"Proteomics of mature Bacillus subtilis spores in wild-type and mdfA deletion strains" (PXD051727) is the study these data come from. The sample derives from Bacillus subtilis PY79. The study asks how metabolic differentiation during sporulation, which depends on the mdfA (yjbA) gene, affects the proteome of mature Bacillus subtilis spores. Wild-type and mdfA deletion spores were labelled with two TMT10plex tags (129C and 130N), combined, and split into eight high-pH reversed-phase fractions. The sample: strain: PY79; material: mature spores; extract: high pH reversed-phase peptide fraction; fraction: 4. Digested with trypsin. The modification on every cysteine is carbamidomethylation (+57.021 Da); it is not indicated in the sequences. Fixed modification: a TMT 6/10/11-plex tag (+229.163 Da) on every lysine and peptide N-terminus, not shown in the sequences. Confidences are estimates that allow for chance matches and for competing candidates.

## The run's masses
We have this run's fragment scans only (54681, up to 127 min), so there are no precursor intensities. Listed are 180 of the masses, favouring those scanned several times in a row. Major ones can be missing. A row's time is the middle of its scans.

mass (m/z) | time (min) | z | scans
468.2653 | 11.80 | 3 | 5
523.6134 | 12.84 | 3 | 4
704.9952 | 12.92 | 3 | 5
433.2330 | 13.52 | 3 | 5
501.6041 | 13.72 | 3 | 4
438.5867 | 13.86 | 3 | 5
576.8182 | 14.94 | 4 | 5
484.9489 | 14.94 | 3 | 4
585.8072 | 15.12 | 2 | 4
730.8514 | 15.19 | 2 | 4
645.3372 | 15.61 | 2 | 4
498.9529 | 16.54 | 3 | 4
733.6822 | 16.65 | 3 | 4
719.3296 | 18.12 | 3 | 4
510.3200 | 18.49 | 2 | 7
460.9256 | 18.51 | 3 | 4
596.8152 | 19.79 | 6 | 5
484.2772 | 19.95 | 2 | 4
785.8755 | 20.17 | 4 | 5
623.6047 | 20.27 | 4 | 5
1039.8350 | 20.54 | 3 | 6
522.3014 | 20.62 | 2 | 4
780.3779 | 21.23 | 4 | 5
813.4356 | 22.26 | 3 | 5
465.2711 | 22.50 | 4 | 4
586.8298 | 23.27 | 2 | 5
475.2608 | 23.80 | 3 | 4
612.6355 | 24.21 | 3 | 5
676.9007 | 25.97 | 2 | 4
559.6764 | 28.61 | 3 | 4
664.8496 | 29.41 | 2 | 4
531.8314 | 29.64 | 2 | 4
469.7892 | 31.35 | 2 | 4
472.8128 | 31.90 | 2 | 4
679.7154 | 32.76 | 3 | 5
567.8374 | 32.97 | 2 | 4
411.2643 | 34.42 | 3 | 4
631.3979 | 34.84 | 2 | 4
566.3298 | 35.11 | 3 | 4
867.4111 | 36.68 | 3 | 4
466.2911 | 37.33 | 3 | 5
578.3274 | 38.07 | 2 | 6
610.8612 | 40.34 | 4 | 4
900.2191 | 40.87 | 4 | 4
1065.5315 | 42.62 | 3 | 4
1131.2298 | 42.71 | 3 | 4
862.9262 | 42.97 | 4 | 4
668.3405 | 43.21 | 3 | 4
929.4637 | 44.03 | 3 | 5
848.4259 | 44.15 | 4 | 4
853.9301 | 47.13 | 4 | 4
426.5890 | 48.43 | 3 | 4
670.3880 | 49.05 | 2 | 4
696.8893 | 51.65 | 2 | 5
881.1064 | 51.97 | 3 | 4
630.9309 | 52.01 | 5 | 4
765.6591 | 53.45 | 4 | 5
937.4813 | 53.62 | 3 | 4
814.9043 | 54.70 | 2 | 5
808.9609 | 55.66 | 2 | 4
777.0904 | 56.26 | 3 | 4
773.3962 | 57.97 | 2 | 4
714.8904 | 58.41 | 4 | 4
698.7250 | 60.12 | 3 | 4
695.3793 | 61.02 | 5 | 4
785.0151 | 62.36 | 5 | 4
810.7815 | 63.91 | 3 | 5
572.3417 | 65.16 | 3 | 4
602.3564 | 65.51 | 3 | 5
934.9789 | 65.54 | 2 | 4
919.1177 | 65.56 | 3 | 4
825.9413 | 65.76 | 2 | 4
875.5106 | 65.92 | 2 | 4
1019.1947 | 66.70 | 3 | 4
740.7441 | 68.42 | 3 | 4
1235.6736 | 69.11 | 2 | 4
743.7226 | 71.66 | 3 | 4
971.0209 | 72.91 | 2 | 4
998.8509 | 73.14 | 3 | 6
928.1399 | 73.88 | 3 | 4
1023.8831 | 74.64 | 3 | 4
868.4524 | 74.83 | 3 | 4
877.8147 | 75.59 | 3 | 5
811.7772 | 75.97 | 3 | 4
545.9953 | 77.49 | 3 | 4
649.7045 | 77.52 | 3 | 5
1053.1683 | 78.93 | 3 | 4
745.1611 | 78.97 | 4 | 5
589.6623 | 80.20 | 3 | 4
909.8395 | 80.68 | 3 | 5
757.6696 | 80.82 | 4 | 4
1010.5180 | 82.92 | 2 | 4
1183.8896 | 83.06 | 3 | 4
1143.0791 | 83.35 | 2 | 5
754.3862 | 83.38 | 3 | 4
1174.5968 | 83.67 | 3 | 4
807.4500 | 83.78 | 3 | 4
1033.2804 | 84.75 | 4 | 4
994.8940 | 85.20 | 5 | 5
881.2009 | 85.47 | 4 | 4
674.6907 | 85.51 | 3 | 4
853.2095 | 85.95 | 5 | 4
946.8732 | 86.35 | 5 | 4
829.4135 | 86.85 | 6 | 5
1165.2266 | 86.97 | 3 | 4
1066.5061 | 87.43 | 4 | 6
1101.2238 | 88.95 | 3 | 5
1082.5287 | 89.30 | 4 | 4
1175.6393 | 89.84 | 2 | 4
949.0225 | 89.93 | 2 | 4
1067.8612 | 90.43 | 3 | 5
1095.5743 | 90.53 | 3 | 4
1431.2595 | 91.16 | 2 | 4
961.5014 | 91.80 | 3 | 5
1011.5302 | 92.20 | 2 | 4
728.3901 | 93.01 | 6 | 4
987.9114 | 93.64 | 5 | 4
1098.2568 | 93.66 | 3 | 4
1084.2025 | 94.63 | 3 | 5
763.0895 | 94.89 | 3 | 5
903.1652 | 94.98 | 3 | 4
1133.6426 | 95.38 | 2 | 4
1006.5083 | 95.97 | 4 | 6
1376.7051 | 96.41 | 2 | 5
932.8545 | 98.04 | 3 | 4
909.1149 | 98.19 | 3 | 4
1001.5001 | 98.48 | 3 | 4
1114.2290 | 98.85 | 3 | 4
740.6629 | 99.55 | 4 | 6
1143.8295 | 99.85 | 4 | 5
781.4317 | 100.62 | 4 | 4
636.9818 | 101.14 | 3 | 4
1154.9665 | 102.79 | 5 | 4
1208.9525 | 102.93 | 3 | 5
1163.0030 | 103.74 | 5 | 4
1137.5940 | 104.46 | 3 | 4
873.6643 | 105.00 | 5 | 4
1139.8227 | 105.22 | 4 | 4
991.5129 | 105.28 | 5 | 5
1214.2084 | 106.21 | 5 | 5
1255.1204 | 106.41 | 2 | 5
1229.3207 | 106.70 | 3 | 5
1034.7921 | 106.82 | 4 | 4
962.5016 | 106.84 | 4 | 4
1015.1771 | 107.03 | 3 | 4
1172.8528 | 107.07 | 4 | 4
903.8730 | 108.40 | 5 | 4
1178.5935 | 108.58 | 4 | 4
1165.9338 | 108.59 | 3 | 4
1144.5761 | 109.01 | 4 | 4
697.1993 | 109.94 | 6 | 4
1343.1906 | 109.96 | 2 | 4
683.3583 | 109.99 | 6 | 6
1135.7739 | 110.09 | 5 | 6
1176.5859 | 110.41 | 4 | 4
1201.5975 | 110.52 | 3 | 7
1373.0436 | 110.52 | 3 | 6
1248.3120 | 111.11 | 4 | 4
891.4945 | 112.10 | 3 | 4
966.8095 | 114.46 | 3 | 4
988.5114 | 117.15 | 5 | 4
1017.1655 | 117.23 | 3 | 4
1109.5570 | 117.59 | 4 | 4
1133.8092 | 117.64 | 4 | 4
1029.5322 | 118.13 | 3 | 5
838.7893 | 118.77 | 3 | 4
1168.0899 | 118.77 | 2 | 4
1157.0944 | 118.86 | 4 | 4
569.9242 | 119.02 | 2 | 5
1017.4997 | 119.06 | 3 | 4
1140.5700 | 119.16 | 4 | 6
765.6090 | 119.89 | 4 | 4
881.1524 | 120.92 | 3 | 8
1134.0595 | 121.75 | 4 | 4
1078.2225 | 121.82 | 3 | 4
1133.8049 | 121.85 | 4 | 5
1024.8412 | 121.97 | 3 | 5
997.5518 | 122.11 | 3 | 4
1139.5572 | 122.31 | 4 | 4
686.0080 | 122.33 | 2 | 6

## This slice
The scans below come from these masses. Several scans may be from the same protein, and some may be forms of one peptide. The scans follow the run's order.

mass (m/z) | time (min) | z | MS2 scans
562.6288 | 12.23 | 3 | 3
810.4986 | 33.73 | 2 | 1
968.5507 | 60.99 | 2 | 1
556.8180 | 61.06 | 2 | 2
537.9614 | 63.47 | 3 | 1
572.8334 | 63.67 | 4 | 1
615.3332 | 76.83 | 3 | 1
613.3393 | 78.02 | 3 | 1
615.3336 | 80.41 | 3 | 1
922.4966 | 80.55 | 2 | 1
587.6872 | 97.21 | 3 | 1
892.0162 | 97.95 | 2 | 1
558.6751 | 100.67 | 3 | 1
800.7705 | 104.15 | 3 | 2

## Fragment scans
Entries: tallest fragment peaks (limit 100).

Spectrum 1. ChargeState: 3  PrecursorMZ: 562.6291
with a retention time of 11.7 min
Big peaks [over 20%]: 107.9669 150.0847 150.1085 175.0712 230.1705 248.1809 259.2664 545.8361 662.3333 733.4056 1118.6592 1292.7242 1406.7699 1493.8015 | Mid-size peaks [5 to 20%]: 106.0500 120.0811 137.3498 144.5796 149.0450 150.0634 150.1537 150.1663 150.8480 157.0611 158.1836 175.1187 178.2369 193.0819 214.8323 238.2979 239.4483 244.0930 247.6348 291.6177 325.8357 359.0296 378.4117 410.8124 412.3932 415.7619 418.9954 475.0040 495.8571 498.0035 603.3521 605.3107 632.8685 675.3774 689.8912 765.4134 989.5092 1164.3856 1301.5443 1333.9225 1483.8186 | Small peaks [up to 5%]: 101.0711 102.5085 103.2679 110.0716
Matched peaks:
y1	106.05
y2	193.08
b5	605.31
b6	662.33
b8	1118.66
b9++	603.35
b10	1292.72
b11++	675.38
b12	1406.77
b13	1493.80
y2-H2O	175.07
tag ion	230.17
Matches: {"GSSSGGVKSSGGSSS": "high, 99%"}
Source protein: Keratin, type II cytoskeletal 1 (KRT1, P04264, Homo sapiens) (or a close relative), a common contaminant

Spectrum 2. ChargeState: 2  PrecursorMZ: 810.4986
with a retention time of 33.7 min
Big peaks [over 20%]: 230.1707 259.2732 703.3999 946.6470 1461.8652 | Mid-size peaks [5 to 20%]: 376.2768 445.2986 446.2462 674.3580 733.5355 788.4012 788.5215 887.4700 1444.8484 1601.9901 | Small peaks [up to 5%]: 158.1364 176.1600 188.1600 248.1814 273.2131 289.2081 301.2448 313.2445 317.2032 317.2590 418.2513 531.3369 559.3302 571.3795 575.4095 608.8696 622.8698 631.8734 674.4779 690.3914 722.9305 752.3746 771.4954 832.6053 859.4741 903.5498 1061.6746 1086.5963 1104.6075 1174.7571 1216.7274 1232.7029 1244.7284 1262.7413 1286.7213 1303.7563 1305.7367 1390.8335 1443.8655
Matched peaks:
y1	376.28
y2	733.54
y3	832.61
y4	946.65
y5	1061.67
y5++	531.34
y6	1174.76
b1	317.20
b2	446.25
b3	559.33
b4	674.36
b5	788.40
b6	887.47
b7	1244.73
b7++	622.87
a1	289.21
a2	418.25
a6	859.47
a7	1216.73
NVK internal	571.38
tag ion	230.17
Matches: {"SEIDNVKK": "high, 99%"}
Source protein: Keratin, type II cytoskeletal 1 (KRT1, P04264, Homo sapiens) (or a close relative), a common contaminant

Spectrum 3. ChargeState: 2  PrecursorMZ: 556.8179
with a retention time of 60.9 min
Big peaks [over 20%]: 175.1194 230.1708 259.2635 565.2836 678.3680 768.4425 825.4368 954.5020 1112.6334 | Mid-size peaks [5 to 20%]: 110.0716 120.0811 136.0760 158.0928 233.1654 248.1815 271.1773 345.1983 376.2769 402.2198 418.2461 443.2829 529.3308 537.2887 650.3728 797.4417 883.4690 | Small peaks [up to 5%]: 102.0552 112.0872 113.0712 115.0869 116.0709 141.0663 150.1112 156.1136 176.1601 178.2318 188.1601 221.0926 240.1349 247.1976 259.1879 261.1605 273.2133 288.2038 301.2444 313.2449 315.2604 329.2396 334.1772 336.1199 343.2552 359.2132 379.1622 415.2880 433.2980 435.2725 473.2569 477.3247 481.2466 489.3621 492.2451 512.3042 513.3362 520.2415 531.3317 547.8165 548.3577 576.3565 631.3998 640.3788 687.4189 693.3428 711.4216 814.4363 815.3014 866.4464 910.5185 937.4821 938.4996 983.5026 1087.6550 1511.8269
Matched peaks:
y1	175.12
y2	288.20
y3	435.27
y4	548.36
y5	711.42
y6	768.44
b1	345.20
b2	402.22
b3	565.28
b4	678.37
b5	825.44
y1-NH3	158.09
y2-NH3	271.18
y3-NH3	418.25
y4-NH3	531.33
a3	537.29
a4	650.37
a5	797.44
precursor-H2O++	547.82
precursor	1112.63
GYL internal	334.18
GYLF internal	481.25
imm(R-NH3)	112.09
imm(F)	120.08
imm(Y)	136.08
tag ion	230.17
Matches: {"DGYLFLR": "high, 99%"}
Source protein: Uncharacterized protein YugN (yugN, O05246)

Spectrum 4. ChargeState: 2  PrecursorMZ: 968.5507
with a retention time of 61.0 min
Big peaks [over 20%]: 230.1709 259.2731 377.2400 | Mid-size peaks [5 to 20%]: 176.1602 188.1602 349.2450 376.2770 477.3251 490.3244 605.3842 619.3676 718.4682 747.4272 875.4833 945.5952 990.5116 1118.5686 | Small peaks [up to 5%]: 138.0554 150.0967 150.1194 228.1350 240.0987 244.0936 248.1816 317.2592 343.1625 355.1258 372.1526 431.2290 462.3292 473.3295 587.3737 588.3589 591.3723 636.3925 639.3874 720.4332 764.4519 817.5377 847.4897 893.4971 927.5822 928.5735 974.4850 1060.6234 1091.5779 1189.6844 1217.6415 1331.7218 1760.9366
Matched peaks:
y1	376.28
y2	477.33
y3	605.38
y4	718.47
y5	817.54
y6	945.60
y7	1060.62
b1	377.24
b2	490.32
b3	619.37
b4	747.43
b5	875.48
b6	990.51
b7	1118.57
b8	1217.64
y3-H2O	587.37
y3-NH3	588.36
y6-H2O	927.58
y6-NH3	928.57
a1	349.25
a2	462.33
a3	591.37
a5	847.49
QV internal	228.14
QN[Deamidated] internal	244.09
N[Deamidated]QV internal	343.16
QQN[Deamidated] internal	372.15
tag ion	230.17
Matches: {"FLEQQN[Deamidated]QVLQTK with an M+1 precursor": "fairly high, 90%"}
Source protein: Keratin, type II cytoskeletal 1 (KRT1, P04264, Homo sapiens) (or a close relative), a common contaminant

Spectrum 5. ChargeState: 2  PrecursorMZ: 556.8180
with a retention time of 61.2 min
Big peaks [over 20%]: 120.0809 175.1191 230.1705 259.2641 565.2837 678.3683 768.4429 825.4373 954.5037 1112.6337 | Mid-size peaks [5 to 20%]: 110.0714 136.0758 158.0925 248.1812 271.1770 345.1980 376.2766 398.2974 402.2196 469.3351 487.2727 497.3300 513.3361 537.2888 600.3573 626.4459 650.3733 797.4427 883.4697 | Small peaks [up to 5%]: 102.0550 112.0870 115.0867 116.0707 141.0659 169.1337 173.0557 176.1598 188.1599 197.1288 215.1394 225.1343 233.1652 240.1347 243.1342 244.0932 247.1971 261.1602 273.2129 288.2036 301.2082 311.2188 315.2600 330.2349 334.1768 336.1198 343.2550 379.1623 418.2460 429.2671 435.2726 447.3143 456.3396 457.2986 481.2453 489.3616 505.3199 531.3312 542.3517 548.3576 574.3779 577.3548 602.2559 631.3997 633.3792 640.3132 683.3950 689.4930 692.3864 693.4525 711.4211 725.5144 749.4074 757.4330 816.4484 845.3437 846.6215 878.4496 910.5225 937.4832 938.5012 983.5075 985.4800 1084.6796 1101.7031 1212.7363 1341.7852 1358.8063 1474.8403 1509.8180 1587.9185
Same precursor as scan 3 and at about the same time. Shared peaks include scan 3's b4, b5, y1, y2, y3, y4, y5 and y6.
Matched peaks:
y1	175.12
y2	288.20
y3	435.27
y4	548.36
y5	711.42
y6	768.44
b1	345.20
b2	402.22
b3	565.28
b4	678.37
b5	825.44
y1-NH3	158.09
y2-NH3	271.18
y3-NH3	418.25
y4-NH3	531.33
a3	537.29
a4	650.37
a5	797.44
precursor	1112.63
GYL internal	334.18
GYLF internal	481.25
imm(R-NH3)	112.09
imm(F)	120.08
imm(Y)	136.08
tag ion	230.17
Matches: {"DGYLFLR": "high, 99%"}
Source protein: Uncharacterized protein YugN (yugN, O05246)

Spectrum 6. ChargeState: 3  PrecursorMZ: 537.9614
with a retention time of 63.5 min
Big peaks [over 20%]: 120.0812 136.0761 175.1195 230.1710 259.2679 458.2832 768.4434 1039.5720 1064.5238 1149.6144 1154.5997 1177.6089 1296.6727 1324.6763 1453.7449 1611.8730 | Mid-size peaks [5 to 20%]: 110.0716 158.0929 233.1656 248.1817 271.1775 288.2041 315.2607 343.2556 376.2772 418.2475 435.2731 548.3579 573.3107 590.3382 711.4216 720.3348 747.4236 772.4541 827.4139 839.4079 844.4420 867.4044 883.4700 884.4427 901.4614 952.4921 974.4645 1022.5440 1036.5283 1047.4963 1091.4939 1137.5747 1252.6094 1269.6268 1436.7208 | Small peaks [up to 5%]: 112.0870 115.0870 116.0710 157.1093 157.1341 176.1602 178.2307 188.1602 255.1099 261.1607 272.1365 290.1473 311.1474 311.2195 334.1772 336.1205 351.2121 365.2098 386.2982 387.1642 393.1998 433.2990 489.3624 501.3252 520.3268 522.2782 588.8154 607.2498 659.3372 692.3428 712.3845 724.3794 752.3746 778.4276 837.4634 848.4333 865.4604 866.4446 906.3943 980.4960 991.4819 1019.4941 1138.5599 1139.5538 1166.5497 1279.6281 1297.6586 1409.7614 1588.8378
Relative to scan 5, this peptide measures about 499.24 Da heavier. The peaks in common include scan 5's y1, y2, y3, y4, y5 and y6. Moved by the same mass: that scan's b1 to 844.44 (b5 here), b2 to 901.46 (b6 here), b3 to 1064.52 (b7 here), b4 to 1177.61 (b8 here), b5 to 1324.68 (b9 here).
Matched peaks:
y1	175.12
y2	288.20
y3	435.27
y4	548.36
y5	711.42
y6	768.44
y7	883.47
y8	1039.57
y9	1154.60
y10	1269.63
b1	343.26
b2	458.28
b3	573.31
b4++	365.21
b5	844.44
b6	901.46
b7	1064.52
b8	1177.61
b9	1324.68
y1-H2O	157.11
y1-NH3	158.09
y2-NH3	271.18
y3-NH3	418.25
y7-H2O	865.46
y7-NH3	866.44
y8-NH3	1022.54
y9-NH3	1137.57
y10-NH3	1252.61
b4-NH3	712.38
b5-NH3	827.41
b6-NH3	884.44
b7-NH3	1047.50
a1	315.26
a7	1036.53
a8	1149.61
precursor	1611.87
LF-CO internal	233.17
LF internal	261.16
DR internal	272.14
GYL internal	334.18
DGY internal	336.12
DDR internal	387.16
imm(R-NH3)	112.09
imm(F)	120.08
imm(Y)	136.08
tag ion	230.17
Matches: {"IDDRDGYLFLR": "high, 99%"}
Source protein: Uncharacterized protein YugN (yugN, O05246)

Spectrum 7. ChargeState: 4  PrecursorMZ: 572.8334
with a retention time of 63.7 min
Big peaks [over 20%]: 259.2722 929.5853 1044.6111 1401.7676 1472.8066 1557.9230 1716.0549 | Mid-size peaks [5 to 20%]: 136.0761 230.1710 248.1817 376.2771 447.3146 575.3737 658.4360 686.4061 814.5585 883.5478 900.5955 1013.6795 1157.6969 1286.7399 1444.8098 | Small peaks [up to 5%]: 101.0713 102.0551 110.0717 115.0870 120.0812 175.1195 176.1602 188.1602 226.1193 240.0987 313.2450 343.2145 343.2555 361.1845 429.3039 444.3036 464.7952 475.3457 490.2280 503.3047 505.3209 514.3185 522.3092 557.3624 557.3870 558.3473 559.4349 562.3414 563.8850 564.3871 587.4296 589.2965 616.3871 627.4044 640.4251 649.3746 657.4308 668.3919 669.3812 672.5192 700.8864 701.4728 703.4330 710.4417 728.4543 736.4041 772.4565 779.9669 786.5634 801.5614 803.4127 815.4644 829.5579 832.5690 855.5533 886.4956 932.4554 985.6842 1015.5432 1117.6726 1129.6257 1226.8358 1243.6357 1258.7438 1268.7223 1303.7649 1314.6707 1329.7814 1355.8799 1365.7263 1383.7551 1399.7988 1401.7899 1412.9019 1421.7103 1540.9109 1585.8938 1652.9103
Matched peaks:
y1	376.28
y2	447.31
y3	575.37
y4	703.43
b2	701.47
b3	814.56
b4	929.59
b5	1044.61
b6	1157.70
b7	1286.74
b8	1401.77
b9	1472.81
b10	1585.89
y2-H2O	429.30
y3-H2O	557.36
y3-NH3	558.35
y4-NH3	686.41
b7-H2O	1268.72
b8-H2O	1383.76
a3	786.56
a7	1258.74
a9	1444.81
imm(Q)	101.07
imm(E)	102.06
tag ion	230.17
Matches: {"NKLN[Deamidated]DLEDALQQAK": "high, 98%"}
Source protein: Keratin, type II cytoskeletal 1 (KRT1, P04264, Homo sapiens) (or a close relative), a common contaminant

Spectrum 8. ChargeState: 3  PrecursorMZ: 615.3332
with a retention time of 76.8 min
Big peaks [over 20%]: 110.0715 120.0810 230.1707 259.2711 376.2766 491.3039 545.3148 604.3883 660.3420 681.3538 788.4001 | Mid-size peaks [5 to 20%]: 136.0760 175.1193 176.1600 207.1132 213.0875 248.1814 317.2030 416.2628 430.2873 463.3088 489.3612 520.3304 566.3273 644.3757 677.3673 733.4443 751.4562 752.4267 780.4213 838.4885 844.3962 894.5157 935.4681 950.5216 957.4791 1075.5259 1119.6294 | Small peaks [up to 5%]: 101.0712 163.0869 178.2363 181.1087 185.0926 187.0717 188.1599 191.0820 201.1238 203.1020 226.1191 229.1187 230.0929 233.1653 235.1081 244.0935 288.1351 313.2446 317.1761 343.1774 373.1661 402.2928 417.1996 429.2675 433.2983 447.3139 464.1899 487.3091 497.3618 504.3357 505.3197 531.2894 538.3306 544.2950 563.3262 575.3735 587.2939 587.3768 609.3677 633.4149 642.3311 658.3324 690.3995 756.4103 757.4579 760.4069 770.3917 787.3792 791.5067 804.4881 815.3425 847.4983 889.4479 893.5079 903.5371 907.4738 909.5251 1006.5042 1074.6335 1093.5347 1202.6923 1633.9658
Matched peaks:
y1	376.28
y2	491.30
y3	604.39
y4	751.46
y5	838.49
y6	909.53
b1	317.20
b2	430.29
b3	545.31
b4	660.34
b5	788.40
b6	935.47
b7	1006.50
b8	1093.53
y4-H2O	733.44
b4-H2O	642.33
b5-H2O	770.39
b8-H2O	1075.53
a2	402.29
a5	760.41
a6	907.47
imm(Q)	101.07
imm(F)	120.08
tag ion	230.17
Matches: {"SLN[Deamidated]N[Deamidated]QFASFIDK": "high, 99%"}
Source protein: Keratin, type II cytoskeletal 1 (KRT1, P04264, Homo sapiens) (or a close relative), a common contaminant

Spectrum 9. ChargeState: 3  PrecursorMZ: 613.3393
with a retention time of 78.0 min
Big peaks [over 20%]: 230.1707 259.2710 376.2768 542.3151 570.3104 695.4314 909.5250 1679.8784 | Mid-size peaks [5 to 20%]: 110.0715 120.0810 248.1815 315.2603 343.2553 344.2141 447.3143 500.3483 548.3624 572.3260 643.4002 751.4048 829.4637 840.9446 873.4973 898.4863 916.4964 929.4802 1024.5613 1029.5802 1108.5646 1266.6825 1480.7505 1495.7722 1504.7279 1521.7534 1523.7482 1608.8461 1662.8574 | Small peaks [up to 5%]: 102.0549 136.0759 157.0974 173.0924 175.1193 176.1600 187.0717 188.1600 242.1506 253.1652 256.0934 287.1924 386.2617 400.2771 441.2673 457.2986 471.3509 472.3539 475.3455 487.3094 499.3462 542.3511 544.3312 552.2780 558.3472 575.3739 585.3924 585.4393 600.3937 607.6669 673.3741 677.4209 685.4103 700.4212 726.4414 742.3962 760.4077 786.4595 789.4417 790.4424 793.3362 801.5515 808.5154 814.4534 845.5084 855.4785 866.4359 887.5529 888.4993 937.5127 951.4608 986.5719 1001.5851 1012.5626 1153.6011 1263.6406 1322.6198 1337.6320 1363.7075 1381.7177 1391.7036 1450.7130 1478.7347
Compared with scan 7, this peptide measures about 450.31 Da lighter. Shared peaks include scan 7's y1, y2 and y3. Moved by the same mass: that scan's b8 to 951.46 (b6 here).
Matched peaks:
y1	376.28
y2	447.31
y3	575.37
y6	887.55
y7	1024.56
y8	1153.60
y9	1266.68
y10	1381.72
y11	1495.77
b1	343.26
b2	457.30
b3	572.33
b4	685.41
b5	814.45
b6	951.46
b9	1263.64
b10	1391.70
y3-NH3	558.35
y10-H2O	1363.71
y11-NH3	1478.73
a1	315.26
a3	544.33
a5	786.46
precursor-NH3+++	607.67
imm(E)	102.05
tag ion	230.17
Matches: {"LNDLEDALQQAK with a sodium ion in place of a proton (+21.982 Da) (unlocalised)": "fairly high, 90%"}
Source protein: Keratin, type II cytoskeletal 1 (KRT1, P04264, Homo sapiens) (or a close relative), a common contaminant

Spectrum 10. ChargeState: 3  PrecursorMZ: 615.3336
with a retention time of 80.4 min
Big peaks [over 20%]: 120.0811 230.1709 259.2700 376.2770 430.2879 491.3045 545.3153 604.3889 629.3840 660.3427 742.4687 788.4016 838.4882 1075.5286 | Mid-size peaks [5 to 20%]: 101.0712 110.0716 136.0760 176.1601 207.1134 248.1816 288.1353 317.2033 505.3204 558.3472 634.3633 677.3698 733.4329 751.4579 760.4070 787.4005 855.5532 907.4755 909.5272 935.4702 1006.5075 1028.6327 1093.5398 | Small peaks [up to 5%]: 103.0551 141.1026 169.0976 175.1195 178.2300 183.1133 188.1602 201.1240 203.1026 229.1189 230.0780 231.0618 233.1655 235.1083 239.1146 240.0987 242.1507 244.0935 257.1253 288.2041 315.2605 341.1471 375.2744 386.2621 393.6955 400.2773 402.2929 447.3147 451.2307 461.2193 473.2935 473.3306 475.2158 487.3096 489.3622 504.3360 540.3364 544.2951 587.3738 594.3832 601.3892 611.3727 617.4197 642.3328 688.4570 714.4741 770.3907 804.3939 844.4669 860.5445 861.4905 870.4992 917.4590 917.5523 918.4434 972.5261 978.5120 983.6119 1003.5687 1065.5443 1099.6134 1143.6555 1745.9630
The same precursor as scan 8, but 4 min later. Shared peaks include that scan's b7, b8, y1, y2, y3, y4, y5 and y6.
Matched peaks:
y1	376.28
y2	491.30
y3	604.39
y4	751.46
y5	838.49
y6	909.53
b1	317.20
b2	430.29
b3	545.32
b4	660.34
b5	788.40
b6	935.47
b7	1006.51
b8	1093.54
y2-H2O	473.29
b4-H2O	642.33
b5-H2O	770.39
b6-H2O	917.46
b6-NH3	918.44
b8-H2O	1075.53
a2	402.29
a5	760.41
a6	907.48
a7	978.51
a8	1065.54
LN[Deamidated]-CO internal	201.12
SF-CO internal	207.11
LN[Deamidated] internal	229.12
N[Deamidated]N[Deamidated] internal	231.06
SF internal	235.11
N[Deamidated]Q internal	244.09
imm(Q)	101.07
imm(F)	120.08
tag ion	230.17
Matches: {"SLN[Deamidated]N[Deamidated]QFASFIDK": "high, 99%"}
Source protein: Keratin, type II cytoskeletal 1 (KRT1, P04264, Homo sapiens) (or a close relative), a common contaminant

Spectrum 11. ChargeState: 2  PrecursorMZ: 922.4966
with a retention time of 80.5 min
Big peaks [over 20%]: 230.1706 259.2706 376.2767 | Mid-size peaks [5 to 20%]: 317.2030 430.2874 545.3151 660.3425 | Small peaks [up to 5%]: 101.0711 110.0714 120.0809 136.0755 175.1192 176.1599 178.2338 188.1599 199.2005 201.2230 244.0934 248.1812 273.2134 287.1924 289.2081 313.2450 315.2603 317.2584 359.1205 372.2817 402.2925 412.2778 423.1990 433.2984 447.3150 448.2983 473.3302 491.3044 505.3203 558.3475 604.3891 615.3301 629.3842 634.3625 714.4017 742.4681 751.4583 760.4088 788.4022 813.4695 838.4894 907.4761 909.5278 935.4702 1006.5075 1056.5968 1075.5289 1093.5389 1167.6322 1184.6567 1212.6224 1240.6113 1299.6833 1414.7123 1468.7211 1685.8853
Same neutral mass as scan 10, in a different charge state and at about the same time. Recurring here: scan 10's b7, b8, y1, y2, y3, y4, y5 and y6.
Matched peaks:
y1	376.28
y2	491.30
y3	604.39
y4	751.46
y5	838.49
y6	909.53
y7	1056.60
y8	1184.66
y9	1299.68
y10	1414.71
b1	317.20
b2	430.29
b3	545.32
b4	660.34
b5	788.40
b6	935.47
b7	1006.51
b8	1093.54
b9	1240.61
b11	1468.72
y8-NH3	1167.63
b2-H2O	412.28
b8-H2O	1075.53
a1	289.21
a2	402.29
a5	760.41
a6	907.48
a9	1212.62
N[Deamidated]N[Deamidated]Q internal	359.12
imm(Q)	101.07
imm(F)	120.08
tag ion	230.17
Matches: {"SLN[Deamidated]N[Deamidated]QFASFIDK": "high, 99%"}
Source protein: Keratin, type II cytoskeletal 1 (KRT1, P04264, Homo sapiens) (or a close relative), a common contaminant

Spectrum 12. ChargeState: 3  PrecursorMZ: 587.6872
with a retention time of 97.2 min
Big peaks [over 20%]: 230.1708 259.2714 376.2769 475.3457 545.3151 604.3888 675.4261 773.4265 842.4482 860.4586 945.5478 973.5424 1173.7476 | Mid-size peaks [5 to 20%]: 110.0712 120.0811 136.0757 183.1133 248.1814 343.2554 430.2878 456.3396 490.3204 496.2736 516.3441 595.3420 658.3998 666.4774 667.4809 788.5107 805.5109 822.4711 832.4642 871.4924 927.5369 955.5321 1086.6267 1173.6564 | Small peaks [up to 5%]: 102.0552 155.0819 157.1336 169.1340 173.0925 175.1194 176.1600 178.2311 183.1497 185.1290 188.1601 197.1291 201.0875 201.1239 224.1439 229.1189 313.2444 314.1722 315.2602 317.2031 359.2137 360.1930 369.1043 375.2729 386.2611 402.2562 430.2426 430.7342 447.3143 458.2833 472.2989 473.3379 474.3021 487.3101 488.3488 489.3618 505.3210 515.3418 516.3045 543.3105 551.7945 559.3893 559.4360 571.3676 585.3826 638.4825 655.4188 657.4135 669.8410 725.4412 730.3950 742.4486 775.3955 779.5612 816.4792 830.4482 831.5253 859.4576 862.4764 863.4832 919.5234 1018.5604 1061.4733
Matched peaks:
y1	376.28
y2	475.35
y3	604.39
y4	675.43
y5	788.51
b1	317.20
b2	430.29
b3	545.32
b4	658.40
b5	773.43
b6	860.46
b7	973.54
b8	1086.63
y4-H2O	657.41
b6-H2O	842.45
b7-H2O	955.53
a6	832.46
a7	945.55
IA-CO internal	157.13
AE-CO internal	173.09
SI-H2O internal	183.11
IA internal	185.13
AE internal	201.09
SI internal	201.12
LD internal	229.12
IAE internal	314.17
imm(E)	102.06
tag ion	230.17
Matches: {"SLDLDSIIAEVK": "high, 99%"}
Source protein: Keratin, type II cytoskeletal 1 (KRT1, P04264, Homo sapiens) (or a close relative), a common contaminant

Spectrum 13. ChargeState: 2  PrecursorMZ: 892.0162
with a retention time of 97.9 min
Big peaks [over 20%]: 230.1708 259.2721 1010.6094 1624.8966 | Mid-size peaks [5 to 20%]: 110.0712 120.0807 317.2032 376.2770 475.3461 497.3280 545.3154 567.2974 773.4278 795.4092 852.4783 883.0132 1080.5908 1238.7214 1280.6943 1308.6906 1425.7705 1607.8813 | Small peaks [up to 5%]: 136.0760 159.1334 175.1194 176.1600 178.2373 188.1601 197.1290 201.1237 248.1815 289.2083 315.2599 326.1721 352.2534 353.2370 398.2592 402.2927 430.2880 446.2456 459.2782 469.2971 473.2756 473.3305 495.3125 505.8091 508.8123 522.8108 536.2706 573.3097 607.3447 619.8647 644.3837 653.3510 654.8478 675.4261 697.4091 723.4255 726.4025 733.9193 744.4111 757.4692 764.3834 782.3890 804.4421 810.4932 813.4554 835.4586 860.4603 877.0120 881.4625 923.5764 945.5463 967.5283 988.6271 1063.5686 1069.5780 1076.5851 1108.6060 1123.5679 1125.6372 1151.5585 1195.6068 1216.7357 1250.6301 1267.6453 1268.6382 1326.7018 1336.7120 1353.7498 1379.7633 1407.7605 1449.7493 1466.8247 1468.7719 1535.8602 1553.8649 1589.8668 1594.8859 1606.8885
Compared with scan 12, this peptide measures about 21.98 Da heavier. The peaks in common include scan 12's b1, b2, b3, b5, b6, y1 and y2. Moved by the same mass: scan 12's y4 to 697.41, y5 to 810.49.
Matched peaks:
y1	376.28
y2	475.35
y4	697.41
y5	810.49
y6	923.58
y7	1010.61
y7++	505.81
y8	1125.64
y9	1238.72
y9++	619.86
y10	1353.75
y11	1466.82
y11++	733.92
b1	317.20
b2	430.29
b3	545.32
b5	773.43
b6	860.46
b10	1308.69
b11	1407.76
y8-NH3	1108.61
y10-NH3	1336.71
a1	289.21
a2	402.29
a10	1280.69
a11	1379.76
precursor-H2O++	883.01
tag ion	230.17
Matches: {"SLDLDSIIAEVK with a sodium ion in place of a proton (+21.982 Da); the site is not settled": "fairly high, 90%"}
Source protein: Keratin, type II cytoskeletal 1 (KRT1, P04264, Homo sapiens) (or a close relative), a common contaminant

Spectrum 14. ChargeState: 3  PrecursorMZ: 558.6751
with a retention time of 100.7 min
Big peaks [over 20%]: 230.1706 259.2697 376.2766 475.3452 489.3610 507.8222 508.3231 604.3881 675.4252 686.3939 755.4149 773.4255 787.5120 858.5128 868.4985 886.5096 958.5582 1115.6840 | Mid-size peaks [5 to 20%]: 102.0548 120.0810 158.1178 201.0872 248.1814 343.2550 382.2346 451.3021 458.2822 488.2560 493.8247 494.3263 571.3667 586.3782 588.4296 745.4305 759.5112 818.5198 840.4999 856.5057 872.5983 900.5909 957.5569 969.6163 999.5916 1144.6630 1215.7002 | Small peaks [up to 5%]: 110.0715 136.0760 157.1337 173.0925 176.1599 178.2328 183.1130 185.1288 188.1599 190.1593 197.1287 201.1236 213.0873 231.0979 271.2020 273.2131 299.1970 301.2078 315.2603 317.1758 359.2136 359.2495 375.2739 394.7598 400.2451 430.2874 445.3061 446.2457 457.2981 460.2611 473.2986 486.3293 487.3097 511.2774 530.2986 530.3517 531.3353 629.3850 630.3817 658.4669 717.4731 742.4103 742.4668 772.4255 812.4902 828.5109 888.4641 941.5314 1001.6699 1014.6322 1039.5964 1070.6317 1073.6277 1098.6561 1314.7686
Relative to scan 12, this peptide measures about 87.04 Da lighter. The peaks in common include scan 12's y1, y2, y3 and y4. Moved by the same mass: scan 12's b2 to 343.26 (b1 here), b3 to 458.28 (b2 here), b4 to 571.37 (b3 here), b5 to 686.39 (b4 here), b6 to 773.43 (b5 here).
Matched peaks:
y1	376.28
y2	475.35
y3	604.39
y4	675.43
y5++	394.76
y6++	451.30
b1	343.26
b2	458.28
b3	571.37
b4	686.39
b5	773.43
b6	886.51
b7	999.59
b8	1070.63
y1-NH3	359.25
y3-H2O	586.38
b5-H2O	755.41
b6-H2O	868.50
a1	315.26
a2	430.29
a5	745.43
a6	858.51
IA-CO internal	157.13
AE-CO internal	173.09
SI-H2O internal	183.11
IA internal	185.13
AE internal	201.09
SI internal	201.12
imm(E)	102.05
tag ion	230.17
Matches: {"LDLDSIIAEVK": "high, 99%"}
Source protein: Keratin, type II cytoskeletal 1 (KRT1, P04264, Homo sapiens) (or a close relative), a common contaminant

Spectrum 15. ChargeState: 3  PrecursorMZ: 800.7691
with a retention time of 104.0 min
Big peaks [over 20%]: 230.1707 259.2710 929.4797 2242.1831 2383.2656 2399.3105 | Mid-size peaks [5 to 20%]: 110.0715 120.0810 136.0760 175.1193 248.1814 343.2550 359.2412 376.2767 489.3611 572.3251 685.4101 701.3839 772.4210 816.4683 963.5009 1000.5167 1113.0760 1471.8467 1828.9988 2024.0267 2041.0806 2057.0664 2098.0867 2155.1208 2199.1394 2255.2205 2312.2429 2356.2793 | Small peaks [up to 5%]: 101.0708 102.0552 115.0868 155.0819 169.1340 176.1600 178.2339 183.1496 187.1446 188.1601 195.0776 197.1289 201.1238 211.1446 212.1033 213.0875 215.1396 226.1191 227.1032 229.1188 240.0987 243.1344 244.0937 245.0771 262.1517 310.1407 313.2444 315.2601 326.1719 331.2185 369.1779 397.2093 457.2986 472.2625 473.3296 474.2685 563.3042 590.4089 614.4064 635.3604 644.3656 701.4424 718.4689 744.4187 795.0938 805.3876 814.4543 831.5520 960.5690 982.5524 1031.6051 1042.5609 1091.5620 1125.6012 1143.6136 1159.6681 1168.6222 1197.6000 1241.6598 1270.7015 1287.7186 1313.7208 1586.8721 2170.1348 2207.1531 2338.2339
Relative to scan 9, this peptide measures about 562.29 Da heavier. Recurring here: that scan's b1, b2, b3, b4 and b5. Moved by the same mass: that scan's y7 to 1586.87 (y12 here), y9 to 1829.00 (y14 here).
Matched peaks:
y1	175.12
y3	359.24
y4	474.27
y6	960.57
y7	1031.61
y8	1159.67
y9	1287.72
y9++	644.37
y11	1471.85
y12	1586.87
y14	1829.00
b1	343.26
b2	457.30
b3	572.33
b4	685.41
b5	814.45
b6	929.48
b7	1000.52
b9	1241.66
y9-NH3	1270.70
y9-H2O++	635.36
a1	315.26
imm(Q)	101.07
imm(E)	102.06
tag ion	230.17
Matches: {"LNDLEDALQQAKEDLAR": "fairly high, 90%"}
Source protein: Keratin, type II cytoskeletal 1 (KRT1, P04264, Homo sapiens) (or a close relative), a common contaminant

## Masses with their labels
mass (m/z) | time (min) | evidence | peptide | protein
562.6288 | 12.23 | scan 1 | GSSSGGVKSSGGSSS | KRT1 of Homo sapiens (or a close relative), a contaminant
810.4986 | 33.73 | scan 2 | SEIDNVKK | KRT1 of Homo sapiens (or a close relative), a contaminant
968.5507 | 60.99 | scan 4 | FLEQQN[Deamidated]QVLQTK with an M+1 precursor | KRT1 of Homo sapiens (or a close relative), a contaminant
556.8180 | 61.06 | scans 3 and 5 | DGYLFLR | yugN
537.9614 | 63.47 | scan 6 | IDDRDGYLFLR | yugN
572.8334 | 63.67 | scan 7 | NKLN[Deamidated]DLEDALQQAK | KRT1 of Homo sapiens (or a close relative), a contaminant
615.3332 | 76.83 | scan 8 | SLN[Deamidated]N[Deamidated]QFASFIDK | KRT1 of Homo sapiens (or a close relative), a contaminant
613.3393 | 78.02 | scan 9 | LNDLEDALQQAK with a sodium ion in place of a proton (+21.982 Da); the site is not settled | KRT1 of Homo sapiens (or a close relative), a contaminant
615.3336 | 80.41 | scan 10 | SLN[Deamidated]N[Deamidated]QFASFIDK | KRT1 of Homo sapiens (or a close relative), a contaminant
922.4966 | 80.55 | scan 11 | SLN[Deamidated]N[Deamidated]QFASFIDK | KRT1 of Homo sapiens (or a close relative), a contaminant
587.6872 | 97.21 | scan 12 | SLDLDSIIAEVK | KRT1 of Homo sapiens (or a close relative), a contaminant
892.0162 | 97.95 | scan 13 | SLDLDSIIAEVK plus a sodium ion in place of a proton (+21.982 Da), site not determined | KRT1 of Homo sapiens (or a close relative), a contaminant
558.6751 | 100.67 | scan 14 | LDLDSIIAEVK | KRT1 of Homo sapiens (or a close relative), a contaminant
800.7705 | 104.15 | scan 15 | LNDLEDALQQAKEDLAR | KRT1 of Homo sapiens (or a close relative), a contaminant

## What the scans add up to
- Scans 1, 2, 4, 7, 8, 9, 10, 11, 12, 13, 14 and 15: 9 peptides of Keratin, type II cytoskeletal 1 (KRT1, P04264, Homo sapiens), a common contaminant. These scans cover residues 186-197, 200-211, 344-355, 410-417, 442-460 and 617-631 of its 644 residues.
- Scans 3, 5 and 6: 2 peptides of Uncharacterized protein YugN (yugN, O05246). These scans cover residues 44-54 of its 134 residues.